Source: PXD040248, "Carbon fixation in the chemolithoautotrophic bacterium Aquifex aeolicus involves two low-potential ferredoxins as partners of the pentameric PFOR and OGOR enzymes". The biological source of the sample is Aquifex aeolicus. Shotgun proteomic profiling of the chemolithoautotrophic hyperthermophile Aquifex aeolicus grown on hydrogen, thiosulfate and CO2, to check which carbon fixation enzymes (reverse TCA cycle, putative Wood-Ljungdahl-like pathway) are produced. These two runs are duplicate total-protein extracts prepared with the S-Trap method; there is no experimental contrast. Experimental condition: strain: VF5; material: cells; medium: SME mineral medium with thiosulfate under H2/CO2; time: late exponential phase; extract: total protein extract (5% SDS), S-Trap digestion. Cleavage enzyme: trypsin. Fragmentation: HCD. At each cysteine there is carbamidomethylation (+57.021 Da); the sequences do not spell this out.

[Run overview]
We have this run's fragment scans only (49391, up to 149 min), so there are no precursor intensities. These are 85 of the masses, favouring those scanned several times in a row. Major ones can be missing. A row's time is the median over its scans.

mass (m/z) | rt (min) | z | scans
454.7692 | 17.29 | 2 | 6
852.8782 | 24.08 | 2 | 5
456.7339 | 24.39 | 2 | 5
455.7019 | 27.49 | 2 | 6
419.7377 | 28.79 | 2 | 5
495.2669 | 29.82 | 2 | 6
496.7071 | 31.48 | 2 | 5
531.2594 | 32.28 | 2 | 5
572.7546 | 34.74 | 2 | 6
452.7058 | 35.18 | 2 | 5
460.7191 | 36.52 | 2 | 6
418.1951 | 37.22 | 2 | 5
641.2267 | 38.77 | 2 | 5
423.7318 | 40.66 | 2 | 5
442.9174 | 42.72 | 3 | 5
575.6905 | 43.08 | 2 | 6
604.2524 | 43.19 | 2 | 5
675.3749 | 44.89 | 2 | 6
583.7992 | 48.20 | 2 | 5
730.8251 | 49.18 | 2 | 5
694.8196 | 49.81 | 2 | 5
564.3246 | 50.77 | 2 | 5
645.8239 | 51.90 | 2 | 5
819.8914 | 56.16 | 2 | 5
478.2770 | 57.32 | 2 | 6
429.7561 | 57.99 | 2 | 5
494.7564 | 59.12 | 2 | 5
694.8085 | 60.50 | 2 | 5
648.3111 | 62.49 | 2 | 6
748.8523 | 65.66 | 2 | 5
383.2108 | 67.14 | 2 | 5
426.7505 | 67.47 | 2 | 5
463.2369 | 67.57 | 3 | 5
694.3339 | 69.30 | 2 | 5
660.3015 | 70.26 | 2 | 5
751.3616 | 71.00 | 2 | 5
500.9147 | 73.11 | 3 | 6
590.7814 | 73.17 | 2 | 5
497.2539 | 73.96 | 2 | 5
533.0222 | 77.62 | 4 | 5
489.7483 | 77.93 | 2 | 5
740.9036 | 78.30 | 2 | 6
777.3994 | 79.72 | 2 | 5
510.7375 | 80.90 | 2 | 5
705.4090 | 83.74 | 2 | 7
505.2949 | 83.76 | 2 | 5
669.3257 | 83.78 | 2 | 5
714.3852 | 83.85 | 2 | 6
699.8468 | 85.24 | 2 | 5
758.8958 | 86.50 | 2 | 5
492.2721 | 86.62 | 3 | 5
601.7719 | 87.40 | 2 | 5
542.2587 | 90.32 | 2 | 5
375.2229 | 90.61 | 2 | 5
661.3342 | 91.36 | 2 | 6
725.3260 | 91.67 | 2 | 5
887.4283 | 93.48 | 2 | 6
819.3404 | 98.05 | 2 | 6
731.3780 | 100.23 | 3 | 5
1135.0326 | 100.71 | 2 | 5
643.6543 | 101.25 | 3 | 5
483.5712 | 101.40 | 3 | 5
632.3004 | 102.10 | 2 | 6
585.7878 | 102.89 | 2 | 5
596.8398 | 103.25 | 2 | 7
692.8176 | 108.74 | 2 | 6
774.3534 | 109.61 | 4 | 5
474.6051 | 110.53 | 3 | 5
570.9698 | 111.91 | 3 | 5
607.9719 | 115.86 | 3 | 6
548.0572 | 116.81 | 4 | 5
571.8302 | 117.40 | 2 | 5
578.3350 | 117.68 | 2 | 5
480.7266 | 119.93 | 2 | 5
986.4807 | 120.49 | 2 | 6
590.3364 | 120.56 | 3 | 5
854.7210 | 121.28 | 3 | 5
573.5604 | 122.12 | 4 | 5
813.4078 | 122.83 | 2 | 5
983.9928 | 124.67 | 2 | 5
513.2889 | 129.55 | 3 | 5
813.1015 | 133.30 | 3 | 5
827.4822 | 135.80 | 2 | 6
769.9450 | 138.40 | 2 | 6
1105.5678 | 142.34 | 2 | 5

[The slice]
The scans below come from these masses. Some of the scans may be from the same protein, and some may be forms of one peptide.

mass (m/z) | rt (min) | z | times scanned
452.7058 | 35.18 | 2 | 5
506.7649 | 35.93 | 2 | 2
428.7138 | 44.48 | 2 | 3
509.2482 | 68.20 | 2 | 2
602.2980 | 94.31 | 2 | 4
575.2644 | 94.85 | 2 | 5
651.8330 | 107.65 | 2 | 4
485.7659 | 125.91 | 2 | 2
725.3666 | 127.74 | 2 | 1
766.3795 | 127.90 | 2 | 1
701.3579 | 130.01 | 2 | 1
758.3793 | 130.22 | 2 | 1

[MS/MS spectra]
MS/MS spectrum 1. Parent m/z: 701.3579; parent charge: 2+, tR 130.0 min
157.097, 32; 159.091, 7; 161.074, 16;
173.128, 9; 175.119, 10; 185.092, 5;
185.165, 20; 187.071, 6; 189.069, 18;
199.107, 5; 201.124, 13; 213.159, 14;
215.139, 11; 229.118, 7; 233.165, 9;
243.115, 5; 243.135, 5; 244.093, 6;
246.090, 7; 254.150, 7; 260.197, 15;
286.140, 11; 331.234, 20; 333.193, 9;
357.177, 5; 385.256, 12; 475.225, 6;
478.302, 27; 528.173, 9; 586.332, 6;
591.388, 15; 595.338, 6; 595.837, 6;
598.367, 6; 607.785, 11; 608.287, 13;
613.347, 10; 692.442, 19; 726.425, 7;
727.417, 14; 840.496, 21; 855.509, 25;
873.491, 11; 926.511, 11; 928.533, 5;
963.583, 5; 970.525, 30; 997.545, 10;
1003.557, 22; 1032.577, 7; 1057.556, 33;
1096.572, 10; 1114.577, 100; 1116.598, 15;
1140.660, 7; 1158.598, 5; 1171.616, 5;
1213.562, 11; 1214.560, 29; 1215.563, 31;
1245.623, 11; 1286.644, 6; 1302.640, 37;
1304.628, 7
Fragment annotation:
  260.197 y2
  331.234 y3
  478.302 y4
  591.388 y5
  970.525 y8
  1057.556 y9
  1114.577 y10
  1245.623 y11
  1302.640 y12
  157.097 b2
  1096.572 y10-18
  161.074 internal GM-28
  189.069 internal GM
  215.139 internal TL
  246.090 internal GMG
Peptide matches: {"VGMGSDYTLFALK": "very high, 99%"}
From: Large ribosomal subunit protein bL27 (rpmA, O67650)

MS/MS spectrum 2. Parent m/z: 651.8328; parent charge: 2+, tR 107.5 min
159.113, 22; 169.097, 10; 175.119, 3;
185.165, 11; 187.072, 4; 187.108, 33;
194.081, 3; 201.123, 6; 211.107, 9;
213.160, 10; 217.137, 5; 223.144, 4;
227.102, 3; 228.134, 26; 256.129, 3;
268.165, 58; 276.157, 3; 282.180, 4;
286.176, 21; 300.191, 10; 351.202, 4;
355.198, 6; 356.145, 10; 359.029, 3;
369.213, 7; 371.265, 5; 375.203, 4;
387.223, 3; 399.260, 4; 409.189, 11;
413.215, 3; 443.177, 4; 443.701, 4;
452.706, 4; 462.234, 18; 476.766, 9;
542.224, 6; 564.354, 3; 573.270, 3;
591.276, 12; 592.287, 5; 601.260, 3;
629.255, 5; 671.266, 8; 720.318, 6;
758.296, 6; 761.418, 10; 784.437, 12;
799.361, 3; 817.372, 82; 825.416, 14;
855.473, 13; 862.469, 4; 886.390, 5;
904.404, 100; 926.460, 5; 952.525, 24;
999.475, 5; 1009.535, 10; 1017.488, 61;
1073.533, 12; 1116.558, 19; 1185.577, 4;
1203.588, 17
Fragment annotation:
  276.157 y2
  462.234 y3
  591.276 y4
  720.318 y5
  817.372 y6
  409.189 y6^2
  904.404 y7
  452.706 y7^2
  1017.488 y8
  1116.558 y9
  1203.588 y10
  187.108 b2
  286.176 b3
  399.260 b4
  573.270 y4-18
  799.361 y6-18
  886.390 y7-18
  443.701 y7-18^2
  999.475 y8-18
  1185.577 y10-18
  169.097 b2-18
  268.165 b3-18
  159.113 a2
  371.265 a4
  185.165 internal VL-28
  201.123 internal LS
  213.160 internal VL
  227.102 internal PE
  282.180 internal SVL-18
  300.191 internal SVL
  356.145 internal PEE
  387.223 internal SVLS
  443.177 internal SPEE
  542.224 internal PEEW
  671.266 internal PEEWE
Peptide matches: {"VSVLSPEEWEK": "very high, 99%"}
From: Large ribosomal subunit protein bL27 (rpmA, O67650)

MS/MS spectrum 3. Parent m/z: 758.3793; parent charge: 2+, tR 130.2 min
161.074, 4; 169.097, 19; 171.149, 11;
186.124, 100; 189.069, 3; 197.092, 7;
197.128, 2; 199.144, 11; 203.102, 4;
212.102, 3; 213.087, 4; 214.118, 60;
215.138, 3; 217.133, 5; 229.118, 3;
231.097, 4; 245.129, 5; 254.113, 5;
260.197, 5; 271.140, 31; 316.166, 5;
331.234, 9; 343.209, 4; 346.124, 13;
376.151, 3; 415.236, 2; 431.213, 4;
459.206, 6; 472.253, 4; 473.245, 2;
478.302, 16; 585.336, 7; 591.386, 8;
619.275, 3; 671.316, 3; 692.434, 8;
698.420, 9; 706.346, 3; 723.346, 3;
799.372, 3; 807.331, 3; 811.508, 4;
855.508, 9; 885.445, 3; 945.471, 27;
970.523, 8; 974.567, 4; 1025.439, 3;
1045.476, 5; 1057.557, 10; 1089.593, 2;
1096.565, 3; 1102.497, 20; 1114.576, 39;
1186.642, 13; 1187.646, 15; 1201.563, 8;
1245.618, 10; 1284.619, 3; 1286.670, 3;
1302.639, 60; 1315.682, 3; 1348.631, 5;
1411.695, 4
Relative to scan 1, the neutral mass is about 114.04 Da heavier. The peaks in common include scan 1's y3, y4, y5, y8, y9, y10, y11 and y12. Shifted by that mass: that scan's b2 to 271.140 (b3 here).
Fragment annotation:
  260.197 y2
  331.234 y3
  478.302 y4
  591.386 y5
  692.434 y6
  970.523 y8
  1057.557 y9
  1114.576 y10
  1245.618 y11
  1302.639 y12
  214.118 b2
  271.140 b3
  459.206 b5
  1096.565 y10-18
  1284.619 y12-18
  197.092 b2-17
  254.113 b3-17
  186.124 a2
  161.074 internal GM-28
  189.069 internal GM
  197.128 internal TL-18
  215.138 internal TL
Peptide matches: {"NVGMGSDYTLFALK": "very high, 99%"}
From: Large ribosomal subunit protein bL27 (rpmA, O67650)
Further peaks fit a co-eluting peptide: VVEPDYLLLEAPR (2+, m/z 757.42): b2 199.144, y3 343.209, y4 472.253, y5 585.336, y6 698.420, y7 811.508, y8 974.567, y9 1089.593, y10 1186.642, y11 1315.682

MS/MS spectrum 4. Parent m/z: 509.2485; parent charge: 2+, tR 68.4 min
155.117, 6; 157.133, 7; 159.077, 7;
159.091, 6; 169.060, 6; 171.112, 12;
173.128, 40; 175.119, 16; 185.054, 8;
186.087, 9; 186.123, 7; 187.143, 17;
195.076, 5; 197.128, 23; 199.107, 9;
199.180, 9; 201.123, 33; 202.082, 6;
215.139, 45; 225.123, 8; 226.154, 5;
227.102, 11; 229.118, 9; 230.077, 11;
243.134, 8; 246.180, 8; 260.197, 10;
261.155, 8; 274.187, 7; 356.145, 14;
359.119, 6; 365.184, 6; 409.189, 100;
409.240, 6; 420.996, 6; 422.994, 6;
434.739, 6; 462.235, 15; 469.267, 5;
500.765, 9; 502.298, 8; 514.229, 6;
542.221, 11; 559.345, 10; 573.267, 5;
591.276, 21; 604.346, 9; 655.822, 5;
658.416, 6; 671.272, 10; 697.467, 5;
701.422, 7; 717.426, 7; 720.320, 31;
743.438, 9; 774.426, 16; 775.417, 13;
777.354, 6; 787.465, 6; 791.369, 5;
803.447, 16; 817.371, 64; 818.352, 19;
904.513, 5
Relative to scan 2, the neutral mass is about 285.17 Da lighter. Shared peaks include scan 2's y3, y4, y5, y6 and y6^2.
Fragment annotation:
  462.235 y3
  591.276 y4
  720.320 y5
  817.371 y6
  409.189 y6^2
  201.123 b2
  573.267 y4-18
  173.128 a2
  356.145 internal PEE
  542.221 internal PEEW
  159.091 imm W
Peptide matches: {"LSPEEWEK": "very high, 98%"}
From: Large ribosomal subunit protein bL27 (rpmA, O67650)

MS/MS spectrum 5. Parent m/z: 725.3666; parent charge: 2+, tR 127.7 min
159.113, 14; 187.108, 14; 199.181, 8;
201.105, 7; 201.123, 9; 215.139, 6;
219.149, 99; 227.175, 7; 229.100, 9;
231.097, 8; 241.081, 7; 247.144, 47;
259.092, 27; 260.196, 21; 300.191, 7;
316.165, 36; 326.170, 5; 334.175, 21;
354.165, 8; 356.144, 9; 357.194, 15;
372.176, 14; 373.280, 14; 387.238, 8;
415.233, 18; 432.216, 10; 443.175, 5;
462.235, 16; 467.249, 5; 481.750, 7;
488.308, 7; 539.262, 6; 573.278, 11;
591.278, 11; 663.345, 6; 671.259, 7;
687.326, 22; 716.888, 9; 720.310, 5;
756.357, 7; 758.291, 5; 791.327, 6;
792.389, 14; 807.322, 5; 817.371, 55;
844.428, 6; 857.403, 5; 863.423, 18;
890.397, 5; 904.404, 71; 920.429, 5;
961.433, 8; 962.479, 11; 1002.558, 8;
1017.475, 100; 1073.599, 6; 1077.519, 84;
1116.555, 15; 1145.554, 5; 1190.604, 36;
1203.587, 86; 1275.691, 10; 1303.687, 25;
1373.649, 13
Compared with scan 2, this peptide measures about 147.07 Da heavier. The peaks in common include scan 2's y3, y4, y6, y7, y9 and y10. Shifted by that mass: scan 2's b2 to 334.175 (b3 here).
Fragment annotation:
  462.235 y3
  591.278 y4
  817.371 y6
  904.404 y7
  1116.555 y9
  1203.587 y10
  247.144 b2
  334.175 b3
  316.165 b3-18
  415.233 b4-18
  219.149 a2
  159.113 internal VS-28
  187.108 internal VS
  201.123 internal LS
  231.097 internal EE-28
  241.081 internal EE-18
  259.092 internal EE
  300.191 internal SVL
  356.144 internal PEE
  443.175 internal SPEE
Peptide matches: {"FVSVLSPEEWEK": "very high, 99%"}
From: Large ribosomal subunit protein bL27 (rpmA, O67650)
Further peaks fit a co-eluting peptide: RYTLEEAVDLLK (2+, m/z 725.40): y2 260.196, y3 373.280, y4 488.308, b5 663.345, b6 792.389, b7 863.423, b9 1077.519, b10 1190.604, b11 1303.687

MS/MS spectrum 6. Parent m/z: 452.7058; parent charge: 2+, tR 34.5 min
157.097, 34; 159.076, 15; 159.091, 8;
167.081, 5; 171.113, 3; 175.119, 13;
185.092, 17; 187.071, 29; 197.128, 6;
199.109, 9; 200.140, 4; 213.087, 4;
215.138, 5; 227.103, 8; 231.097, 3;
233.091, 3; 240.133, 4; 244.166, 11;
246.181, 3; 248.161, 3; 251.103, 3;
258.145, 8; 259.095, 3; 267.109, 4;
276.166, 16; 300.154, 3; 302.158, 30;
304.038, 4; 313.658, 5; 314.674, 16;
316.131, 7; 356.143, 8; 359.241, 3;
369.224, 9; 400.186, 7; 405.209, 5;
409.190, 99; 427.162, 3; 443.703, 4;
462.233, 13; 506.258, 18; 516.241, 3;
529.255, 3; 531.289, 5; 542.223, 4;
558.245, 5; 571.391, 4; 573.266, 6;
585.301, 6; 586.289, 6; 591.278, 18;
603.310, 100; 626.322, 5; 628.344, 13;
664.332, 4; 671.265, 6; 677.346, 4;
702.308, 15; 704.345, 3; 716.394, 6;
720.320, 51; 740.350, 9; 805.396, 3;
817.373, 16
Compared with scan 4, this peptide measures about 113.09 Da lighter. The peaks in common include that scan's y3, y4, y5, y6 and y6^2.
Fragment annotation:
  462.233 y3
  591.278 y4
  720.320 y5
  817.373 y6
  409.190 y6^2
  185.092 b2
  258.145 y2-18
  573.266 y4-18
  702.308 y5-18
  400.186 y6-18^2
  167.081 b2-18
  157.097 a2
  443.703 precursor-18^2
  199.109 internal PE-28
  227.103 internal PE
  231.097 internal EE-28
  259.095 internal EE
  316.131 internal EW
  356.143 internal PEE
  542.223 internal PEEW
  671.265 internal PEEWE
  159.091 imm W
Peptide matches: {"SPEEWEK": "high, 95%"}
From: Large ribosomal subunit protein bL27 (rpmA, O67650)

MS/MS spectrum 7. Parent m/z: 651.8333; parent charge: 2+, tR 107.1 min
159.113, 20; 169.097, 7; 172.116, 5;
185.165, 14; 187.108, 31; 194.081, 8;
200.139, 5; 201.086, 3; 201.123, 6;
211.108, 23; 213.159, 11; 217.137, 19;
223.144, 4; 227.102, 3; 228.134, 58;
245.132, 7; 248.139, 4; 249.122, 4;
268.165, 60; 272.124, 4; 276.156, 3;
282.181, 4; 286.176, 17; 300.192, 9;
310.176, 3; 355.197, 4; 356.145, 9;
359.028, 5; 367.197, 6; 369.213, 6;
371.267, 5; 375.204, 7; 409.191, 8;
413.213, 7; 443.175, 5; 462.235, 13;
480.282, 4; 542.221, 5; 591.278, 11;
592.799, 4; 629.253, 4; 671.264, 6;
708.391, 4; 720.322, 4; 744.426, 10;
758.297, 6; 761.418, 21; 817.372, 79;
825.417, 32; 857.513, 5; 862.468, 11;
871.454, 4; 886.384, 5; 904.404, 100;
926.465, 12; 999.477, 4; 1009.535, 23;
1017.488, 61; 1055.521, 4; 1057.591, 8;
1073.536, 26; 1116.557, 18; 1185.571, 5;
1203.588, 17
The same precursor as scan 2 and at about the same time. Shared peaks include scan 2's y4, y5, y6, y6^2, y7, y8, y9 and y10.
Fragment annotation:
  276.156 y2
  462.235 y3
  591.278 y4
  720.322 y5
  817.372 y6
  409.191 y6^2
  904.404 y7
  1017.488 y8
  1116.557 y9
  1203.588 y10
  187.108 b2
  286.176 b3
  999.477 y8-18
  1185.571 y10-18
  169.097 b2-18
  268.165 b3-18
  159.113 a2
  185.165 internal VL-28
  201.123 internal LS
  213.159 internal VL
  227.102 internal PE
  282.181 internal SVL-18
  300.192 internal SVL
  356.145 internal PEE
  443.175 internal SPEE
  542.221 internal PEEW
  671.264 internal PEEWE
Peptide matches: {"VSVLSPEEWEK": "very high, 99%"}
From: Large ribosomal subunit protein bL27 (rpmA, O67650)

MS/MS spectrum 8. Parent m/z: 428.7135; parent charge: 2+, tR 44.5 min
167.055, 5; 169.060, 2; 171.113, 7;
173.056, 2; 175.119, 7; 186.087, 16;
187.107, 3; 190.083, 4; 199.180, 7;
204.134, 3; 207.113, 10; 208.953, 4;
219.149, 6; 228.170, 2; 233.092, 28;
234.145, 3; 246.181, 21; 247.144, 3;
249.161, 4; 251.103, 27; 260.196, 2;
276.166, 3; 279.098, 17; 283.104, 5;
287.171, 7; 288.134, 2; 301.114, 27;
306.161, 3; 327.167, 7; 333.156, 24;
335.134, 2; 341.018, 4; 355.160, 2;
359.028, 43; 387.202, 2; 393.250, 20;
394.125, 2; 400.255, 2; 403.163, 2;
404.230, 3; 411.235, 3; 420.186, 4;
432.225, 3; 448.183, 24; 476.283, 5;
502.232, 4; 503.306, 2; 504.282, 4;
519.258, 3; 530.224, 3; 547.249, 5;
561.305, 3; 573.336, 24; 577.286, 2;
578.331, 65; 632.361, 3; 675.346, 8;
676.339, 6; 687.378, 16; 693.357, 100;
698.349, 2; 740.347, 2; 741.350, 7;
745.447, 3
Fragment annotation:
  246.181 y2
  393.250 y3
  578.331 y5
  693.357 y6
  279.098 b2
  228.170 y2-18
  504.282 y4-17
  561.305 y5-17
  675.346 y6-18
  251.103 a2
  173.056 internal DG
  186.087 internal GQ
  219.149 internal FV-28
  247.144 internal FV
  301.114 internal DGQ
  333.156 internal GQF
  432.225 internal GQFV
  448.183 internal DGQF
Peptide matches: {"YDGQFVK": "very high, 98%"}
From: Large ribosomal subunit protein bL27 (rpmA, O67650)

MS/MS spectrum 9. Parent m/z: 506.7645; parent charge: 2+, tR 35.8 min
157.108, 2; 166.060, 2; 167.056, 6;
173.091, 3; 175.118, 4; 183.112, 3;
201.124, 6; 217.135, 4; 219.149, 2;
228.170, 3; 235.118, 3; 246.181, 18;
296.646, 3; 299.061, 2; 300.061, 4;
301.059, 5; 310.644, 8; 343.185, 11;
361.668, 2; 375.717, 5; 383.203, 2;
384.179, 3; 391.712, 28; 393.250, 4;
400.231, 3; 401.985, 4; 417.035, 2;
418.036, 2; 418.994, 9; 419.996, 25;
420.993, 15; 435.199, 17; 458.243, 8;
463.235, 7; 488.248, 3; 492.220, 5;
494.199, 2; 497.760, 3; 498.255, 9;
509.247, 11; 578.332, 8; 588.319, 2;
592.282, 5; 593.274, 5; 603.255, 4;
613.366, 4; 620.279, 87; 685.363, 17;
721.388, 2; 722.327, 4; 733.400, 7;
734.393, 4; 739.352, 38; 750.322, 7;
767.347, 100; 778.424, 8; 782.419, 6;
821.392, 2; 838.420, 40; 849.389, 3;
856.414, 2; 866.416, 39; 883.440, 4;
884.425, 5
Against scan 8, the neutral mass is about 156.10 Da heavier. Recurring here: that scan's y2, y3 and y5. Moved by the same mass: that scan's b2 to 435.199 (b3 here).
Fragment annotation:
  246.181 y2
  393.250 y3
  578.332 y5
  856.414 y7
  435.199 b3
  492.220 b4
  620.279 b5
  310.644 b5^2
  767.347 b6
  384.179 b6^2
  866.416 b7
  228.170 y2-18
  603.255 b5-17
  750.322 b6-17
  849.389 b7-17
  592.282 a5
  739.352 a6
  838.420 a7
  497.760 precursor-18^2
  498.255 precursor-17^2
Peptide matches: {"RYDGQFVK": "very high, 99%"}
From: Large ribosomal subunit protein bL27 (rpmA, O67650)

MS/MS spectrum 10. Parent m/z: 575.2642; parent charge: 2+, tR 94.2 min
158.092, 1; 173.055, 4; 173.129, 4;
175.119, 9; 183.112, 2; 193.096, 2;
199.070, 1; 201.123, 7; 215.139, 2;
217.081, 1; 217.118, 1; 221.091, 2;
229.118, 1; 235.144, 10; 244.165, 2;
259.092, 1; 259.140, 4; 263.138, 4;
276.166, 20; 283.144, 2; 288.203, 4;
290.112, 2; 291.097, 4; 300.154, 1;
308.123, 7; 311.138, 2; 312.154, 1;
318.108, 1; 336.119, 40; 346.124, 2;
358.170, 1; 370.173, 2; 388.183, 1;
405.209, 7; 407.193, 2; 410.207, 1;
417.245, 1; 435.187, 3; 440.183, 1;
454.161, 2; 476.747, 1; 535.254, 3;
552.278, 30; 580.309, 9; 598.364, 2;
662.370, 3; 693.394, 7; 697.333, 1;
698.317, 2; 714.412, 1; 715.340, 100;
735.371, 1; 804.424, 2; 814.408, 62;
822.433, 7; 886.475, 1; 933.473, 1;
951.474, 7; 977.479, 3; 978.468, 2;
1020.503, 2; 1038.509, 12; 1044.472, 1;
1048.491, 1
Fragment annotation:
  175.119 y1
  276.166 y2
  405.209 y3
  552.278 y4
  715.340 y5
  358.170 y5^2
  814.408 y6
  977.479 y7
  173.055 b2
  336.119 b3
  435.187 b4
  158.092 y1-17
  259.140 y2-17
  388.183 y3-17
  535.254 y4-17
  697.333 y5-18
  698.317 y5-17
  318.108 b3-18
  308.123 a3
  407.193 a4
  193.096 internal GY-28
  221.091 internal GY
  235.144 internal YV-28
  263.138 internal YV
  283.144 internal YF-28
  311.138 internal YF
  410.207 internal VYF
  440.183 internal YFE
Peptide matches: {"DGYVYFETR": "very high, 99%"}
From: Large ribosomal subunit protein bL27 (rpmA, O67650)

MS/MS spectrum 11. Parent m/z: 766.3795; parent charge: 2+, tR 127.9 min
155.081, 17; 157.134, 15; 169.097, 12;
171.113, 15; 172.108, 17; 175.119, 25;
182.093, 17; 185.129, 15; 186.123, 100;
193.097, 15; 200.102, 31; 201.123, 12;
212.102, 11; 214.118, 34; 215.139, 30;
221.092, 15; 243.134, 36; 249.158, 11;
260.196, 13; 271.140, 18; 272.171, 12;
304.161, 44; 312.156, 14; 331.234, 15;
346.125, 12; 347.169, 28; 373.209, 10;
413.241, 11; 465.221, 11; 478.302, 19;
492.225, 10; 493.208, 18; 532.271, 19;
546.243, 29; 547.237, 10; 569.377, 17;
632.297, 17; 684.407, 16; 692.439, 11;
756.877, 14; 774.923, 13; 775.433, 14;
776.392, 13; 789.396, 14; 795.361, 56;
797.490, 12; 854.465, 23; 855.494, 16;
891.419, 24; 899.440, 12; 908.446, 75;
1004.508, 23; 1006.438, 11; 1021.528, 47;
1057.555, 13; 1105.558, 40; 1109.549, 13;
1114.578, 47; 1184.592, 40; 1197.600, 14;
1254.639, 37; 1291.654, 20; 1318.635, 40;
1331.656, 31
Compared with scan 3, this peptide measures about 16.00 Da heavier. The peaks in common include that scan's b2, b3, y2, y3, y4, y6, y9 and y10. Shifted by that mass: scan 3's y12 to 1318.635.
Fragment annotation:
  260.196 y2
  331.234 y3
  478.302 y4
  692.439 y6
  855.494 y7
  1057.555 y9
  1114.578 y10
  1318.635 y12
  214.118 b2
  271.140 b3
  1254.639 y12-64
  186.123 a2
Peptide matches: {"NVGM(ox)GSDYTLFALK": "very high, 99%"}
From: Large ribosomal subunit protein bL27 (rpmA, O67650)

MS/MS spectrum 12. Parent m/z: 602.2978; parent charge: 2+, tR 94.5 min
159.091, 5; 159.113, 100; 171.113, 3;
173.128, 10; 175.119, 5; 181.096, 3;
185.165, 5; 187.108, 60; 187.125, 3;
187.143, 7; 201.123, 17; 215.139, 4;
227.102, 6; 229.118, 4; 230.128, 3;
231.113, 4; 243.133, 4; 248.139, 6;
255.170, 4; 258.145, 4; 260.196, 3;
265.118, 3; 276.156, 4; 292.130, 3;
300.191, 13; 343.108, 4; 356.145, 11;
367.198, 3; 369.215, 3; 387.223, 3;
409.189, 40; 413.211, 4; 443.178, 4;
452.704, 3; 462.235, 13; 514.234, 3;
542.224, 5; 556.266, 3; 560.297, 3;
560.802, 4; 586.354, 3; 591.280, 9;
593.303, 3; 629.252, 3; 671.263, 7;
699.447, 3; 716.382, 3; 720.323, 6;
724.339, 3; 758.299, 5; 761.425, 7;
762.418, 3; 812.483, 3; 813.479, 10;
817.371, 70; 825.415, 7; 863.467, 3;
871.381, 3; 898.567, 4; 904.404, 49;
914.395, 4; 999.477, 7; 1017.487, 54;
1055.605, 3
Against scan 2, the neutral mass is about 99.07 Da lighter. Shared peaks include scan 2's y3, y4, y5, y6, y6^2, y7, y7^2 and y8. Moved by the same mass: that scan's b3 to 187.108 (b2 here), b4 to 300.191 (b3 here).
Fragment annotation:
  276.156 y2
  462.235 y3
  591.280 y4
  720.323 y5
  817.371 y6
  409.189 y6^2
  904.404 y7
  452.704 y7^2
  1017.487 y8
  187.108 b2
  300.191 b3
  387.223 b4
  258.145 y2-18
  999.477 y8-18
  369.215 b4-18
  159.113 a2
  173.128 internal LS-28
  201.123 internal LS
  227.102 internal PE
  356.145 internal PEE
  443.178 internal SPEE
  542.224 internal PEEW
  671.263 internal PEEWE
  159.091 imm W
Peptide matches: {"SVLSPEEWEK": "very high, 99%"}
From: Large ribosomal subunit protein bL27 (rpmA, O67650)

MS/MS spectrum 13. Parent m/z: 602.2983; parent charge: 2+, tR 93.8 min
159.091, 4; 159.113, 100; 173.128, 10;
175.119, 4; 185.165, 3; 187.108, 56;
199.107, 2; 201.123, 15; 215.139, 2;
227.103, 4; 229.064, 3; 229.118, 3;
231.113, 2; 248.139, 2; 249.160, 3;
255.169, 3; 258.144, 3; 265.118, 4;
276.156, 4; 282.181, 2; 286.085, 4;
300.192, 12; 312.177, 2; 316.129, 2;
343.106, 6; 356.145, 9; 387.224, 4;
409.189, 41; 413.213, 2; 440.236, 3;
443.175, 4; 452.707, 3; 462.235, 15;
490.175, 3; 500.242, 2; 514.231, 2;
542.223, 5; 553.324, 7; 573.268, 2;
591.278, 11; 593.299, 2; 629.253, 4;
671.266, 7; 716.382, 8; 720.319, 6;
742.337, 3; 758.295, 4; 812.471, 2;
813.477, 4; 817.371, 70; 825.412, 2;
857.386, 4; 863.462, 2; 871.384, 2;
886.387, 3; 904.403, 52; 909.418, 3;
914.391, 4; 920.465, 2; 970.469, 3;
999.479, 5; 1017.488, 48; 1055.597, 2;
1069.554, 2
Same precursor as scan 12. Recurring here: that scan's y3, y4, y5, y6, y6^2, y7, y7^2 and y8.
Fragment annotation:
  276.156 y2
  462.235 y3
  591.278 y4
  720.319 y5
  817.371 y6
  409.189 y6^2
  904.403 y7
  452.707 y7^2
  1017.488 y8
  187.108 b2
  300.192 b3
  387.224 b4
  258.144 y2-18
  573.268 y4-18
  886.387 y7-18
  999.479 y8-18
  500.242 y8-18^2
  282.181 b3-18
  159.113 a2
  173.128 internal LS-28
  199.107 internal PE-28
  201.123 internal LS
  227.103 internal PE
  316.129 internal EW
  356.145 internal PEE
  443.175 internal SPEE
  542.223 internal PEEW
  671.266 internal PEEWE
  159.091 imm W
Peptide matches: {"SVLSPEEWEK": "very high, 99%"}
From: Large ribosomal subunit protein bL27 (rpmA, O67650)

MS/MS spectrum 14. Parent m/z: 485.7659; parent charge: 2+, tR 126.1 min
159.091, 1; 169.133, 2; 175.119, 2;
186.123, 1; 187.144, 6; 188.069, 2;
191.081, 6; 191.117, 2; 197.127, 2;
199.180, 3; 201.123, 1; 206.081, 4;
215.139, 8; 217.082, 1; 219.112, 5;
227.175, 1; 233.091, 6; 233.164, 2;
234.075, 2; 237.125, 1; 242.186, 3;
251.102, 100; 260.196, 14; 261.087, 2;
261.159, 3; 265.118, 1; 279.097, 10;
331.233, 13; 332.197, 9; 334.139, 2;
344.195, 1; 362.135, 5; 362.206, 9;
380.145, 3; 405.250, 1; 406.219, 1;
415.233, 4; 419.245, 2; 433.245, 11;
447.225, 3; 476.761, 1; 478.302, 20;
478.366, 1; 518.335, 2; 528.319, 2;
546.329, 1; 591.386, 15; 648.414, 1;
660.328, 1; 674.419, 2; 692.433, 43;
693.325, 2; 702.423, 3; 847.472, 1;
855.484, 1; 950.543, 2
Against scan 1, the neutral mass is about 431.18 Da lighter. Recurring here: scan 1's y2, y3, y4 and y5.
Fragment annotation:
  260.196 y2
  331.233 y3
  478.302 y4
  591.386 y5
  692.433 y6
  279.097 b2
  380.145 b3
  242.186 y2-18
  674.419 y6-18
  419.245 y7-18^2
  261.087 b2-18
  362.135 b3-18
  693.325 b6-18
  251.102 a2
  476.761 precursor-18^2
  187.144 internal TL-28
  191.117 internal FA-28
  197.127 internal TL-18
  215.139 internal TL
  219.112 internal FA
  233.164 internal LF-28
  237.125 internal YT-28
  261.159 internal LF
  265.118 internal YT
  332.197 internal LFA
  344.195 internal TLF-18
  362.206 internal TLF
  433.245 internal TLFA
Peptide matches: {"DYTLFALK": "very high, 99%"}
From: Large ribosomal subunit protein bL27 (rpmA, O67650)

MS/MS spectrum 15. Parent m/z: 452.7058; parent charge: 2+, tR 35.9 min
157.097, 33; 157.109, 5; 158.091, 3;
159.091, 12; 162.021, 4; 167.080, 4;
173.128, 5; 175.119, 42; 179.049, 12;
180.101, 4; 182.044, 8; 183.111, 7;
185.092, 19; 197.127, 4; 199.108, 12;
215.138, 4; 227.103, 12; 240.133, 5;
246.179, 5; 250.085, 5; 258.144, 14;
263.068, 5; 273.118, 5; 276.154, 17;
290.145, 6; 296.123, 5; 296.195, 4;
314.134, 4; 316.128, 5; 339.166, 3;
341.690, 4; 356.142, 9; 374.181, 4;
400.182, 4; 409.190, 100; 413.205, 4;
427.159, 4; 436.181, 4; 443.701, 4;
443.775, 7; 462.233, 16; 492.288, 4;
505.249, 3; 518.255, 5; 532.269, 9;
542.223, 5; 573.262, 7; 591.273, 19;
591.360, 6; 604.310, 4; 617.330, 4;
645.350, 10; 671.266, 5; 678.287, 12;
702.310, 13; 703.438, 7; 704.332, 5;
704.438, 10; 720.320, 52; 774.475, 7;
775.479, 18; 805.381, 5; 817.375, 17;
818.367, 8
Same precursor as scan 6. The peaks in common include scan 6's b2, y3, y4, y5, y6 and y6^2.
Fragment annotation:
  276.154 y2
  462.233 y3
  591.273 y4
  720.320 y5
  817.375 y6
  409.190 y6^2
  185.092 b2
  314.134 b3
  258.144 y2-18
  573.262 y4-18
  702.310 y5-18
  400.182 y6-18^2
  167.080 b2-18
  296.123 b3-18
  157.097 a2
  443.701 precursor-18^2
  199.108 internal PE-28
  227.103 internal PE
  316.128 internal EW
  356.142 internal PEE
  542.223 internal PEEW
  671.266 internal PEEWE
  159.091 imm W
Peptide matches: {"SPEEWEK": "very high, 99%"}
From: Large ribosomal subunit protein bL27 (rpmA, O67650)

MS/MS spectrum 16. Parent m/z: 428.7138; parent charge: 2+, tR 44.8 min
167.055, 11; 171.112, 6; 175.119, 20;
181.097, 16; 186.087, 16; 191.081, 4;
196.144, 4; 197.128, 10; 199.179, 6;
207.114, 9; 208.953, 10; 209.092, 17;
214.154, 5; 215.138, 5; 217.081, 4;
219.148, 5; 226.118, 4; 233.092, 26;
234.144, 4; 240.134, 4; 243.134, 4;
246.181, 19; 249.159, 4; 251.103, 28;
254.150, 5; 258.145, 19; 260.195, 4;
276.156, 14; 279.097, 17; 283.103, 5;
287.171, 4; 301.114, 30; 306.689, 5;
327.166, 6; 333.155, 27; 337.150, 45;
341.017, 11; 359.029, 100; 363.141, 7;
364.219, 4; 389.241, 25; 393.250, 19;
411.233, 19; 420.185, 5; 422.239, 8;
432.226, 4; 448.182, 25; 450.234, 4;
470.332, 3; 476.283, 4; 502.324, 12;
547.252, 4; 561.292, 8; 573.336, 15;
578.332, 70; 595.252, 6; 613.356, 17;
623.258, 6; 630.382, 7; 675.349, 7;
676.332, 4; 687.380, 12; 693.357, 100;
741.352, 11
Same precursor as scan 8 and at about the same time. The peaks in common include that scan's b2, y2, y3, y5 and y6.
Fragment annotation:
  246.181 y2
  393.250 y3
  578.332 y5
  693.357 y6
  279.097 b2
  675.349 y6-18
  676.332 y6-17
  251.103 a2
  301.114 internal DGQ
  333.155 internal GQF
  432.226 internal GQFV
  448.182 internal DGQF
Peptide matches: {"YDGQFVK": "high, 90%"}
From: Large ribosomal subunit protein bL27 (rpmA, O67650)

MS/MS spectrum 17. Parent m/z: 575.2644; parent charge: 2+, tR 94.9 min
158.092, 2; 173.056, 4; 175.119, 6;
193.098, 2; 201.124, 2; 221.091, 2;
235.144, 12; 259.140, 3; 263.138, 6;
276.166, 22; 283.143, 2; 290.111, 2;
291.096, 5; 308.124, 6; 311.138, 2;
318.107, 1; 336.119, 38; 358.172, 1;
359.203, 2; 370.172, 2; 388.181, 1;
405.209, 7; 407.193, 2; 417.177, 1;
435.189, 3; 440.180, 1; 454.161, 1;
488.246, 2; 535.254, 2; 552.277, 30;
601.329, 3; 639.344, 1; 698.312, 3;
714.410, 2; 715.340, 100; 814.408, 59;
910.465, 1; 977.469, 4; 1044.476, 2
Same precursor as scan 10. Recurring here: that scan's y1, y2, y3, y4, y5, y5^2, y6 and y7.
Fragment annotation:
  175.119 y1
  276.166 y2
  405.209 y3
  552.277 y4
  715.340 y5
  358.172 y5^2
  814.408 y6
  977.469 y7
  173.056 b2
  336.119 b3
  435.189 b4
  158.092 y1-17
  259.140 y2-17
  388.181 y3-17
  535.254 y4-17
  698.312 y5-17
  318.107 b3-18
  417.177 b4-18
  308.124 a3
  407.193 a4
  193.098 internal GY-28
  221.091 internal GY
  235.144 internal YV-28
  263.138 internal YV
  283.143 internal YF-28
  311.138 internal YF
  440.180 internal YFE
Peptide matches: {"DGYVYFETR": "very high, 99%"}
From: Large ribosomal subunit protein bL27 (rpmA, O67650)

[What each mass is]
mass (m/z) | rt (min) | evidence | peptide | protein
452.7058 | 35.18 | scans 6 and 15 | SPEEWEK | rpmA
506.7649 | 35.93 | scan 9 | RYDGQFVK | rpmA
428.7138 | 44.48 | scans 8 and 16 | YDGQFVK | rpmA
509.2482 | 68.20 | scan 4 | LSPEEWEK | rpmA
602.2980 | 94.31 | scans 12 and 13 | SVLSPEEWEK | rpmA
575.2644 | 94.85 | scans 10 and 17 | DGYVYFETR | rpmA
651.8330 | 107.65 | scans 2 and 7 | VSVLSPEEWEK | rpmA
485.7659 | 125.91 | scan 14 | DYTLFALK | rpmA
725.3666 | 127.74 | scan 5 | FVSVLSPEEWEK | rpmA
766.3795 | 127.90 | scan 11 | NVGM(ox)GSDYTLFALK | rpmA
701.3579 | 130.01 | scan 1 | VGMGSDYTLFALK | rpmA
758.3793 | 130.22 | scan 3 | NVGMGSDYTLFALK | rpmA

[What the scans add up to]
- Scans 1, 2, 3, 4, 5, 6, 7, 8, 9, 10, 11, 12, 13, 14, 15, 16 and 17: 11 peptides of Large ribosomal subunit protein bL27 (rpmA, O67650). These scans cover residues 25-32, 50-72 and 77-88 of its 98 residues.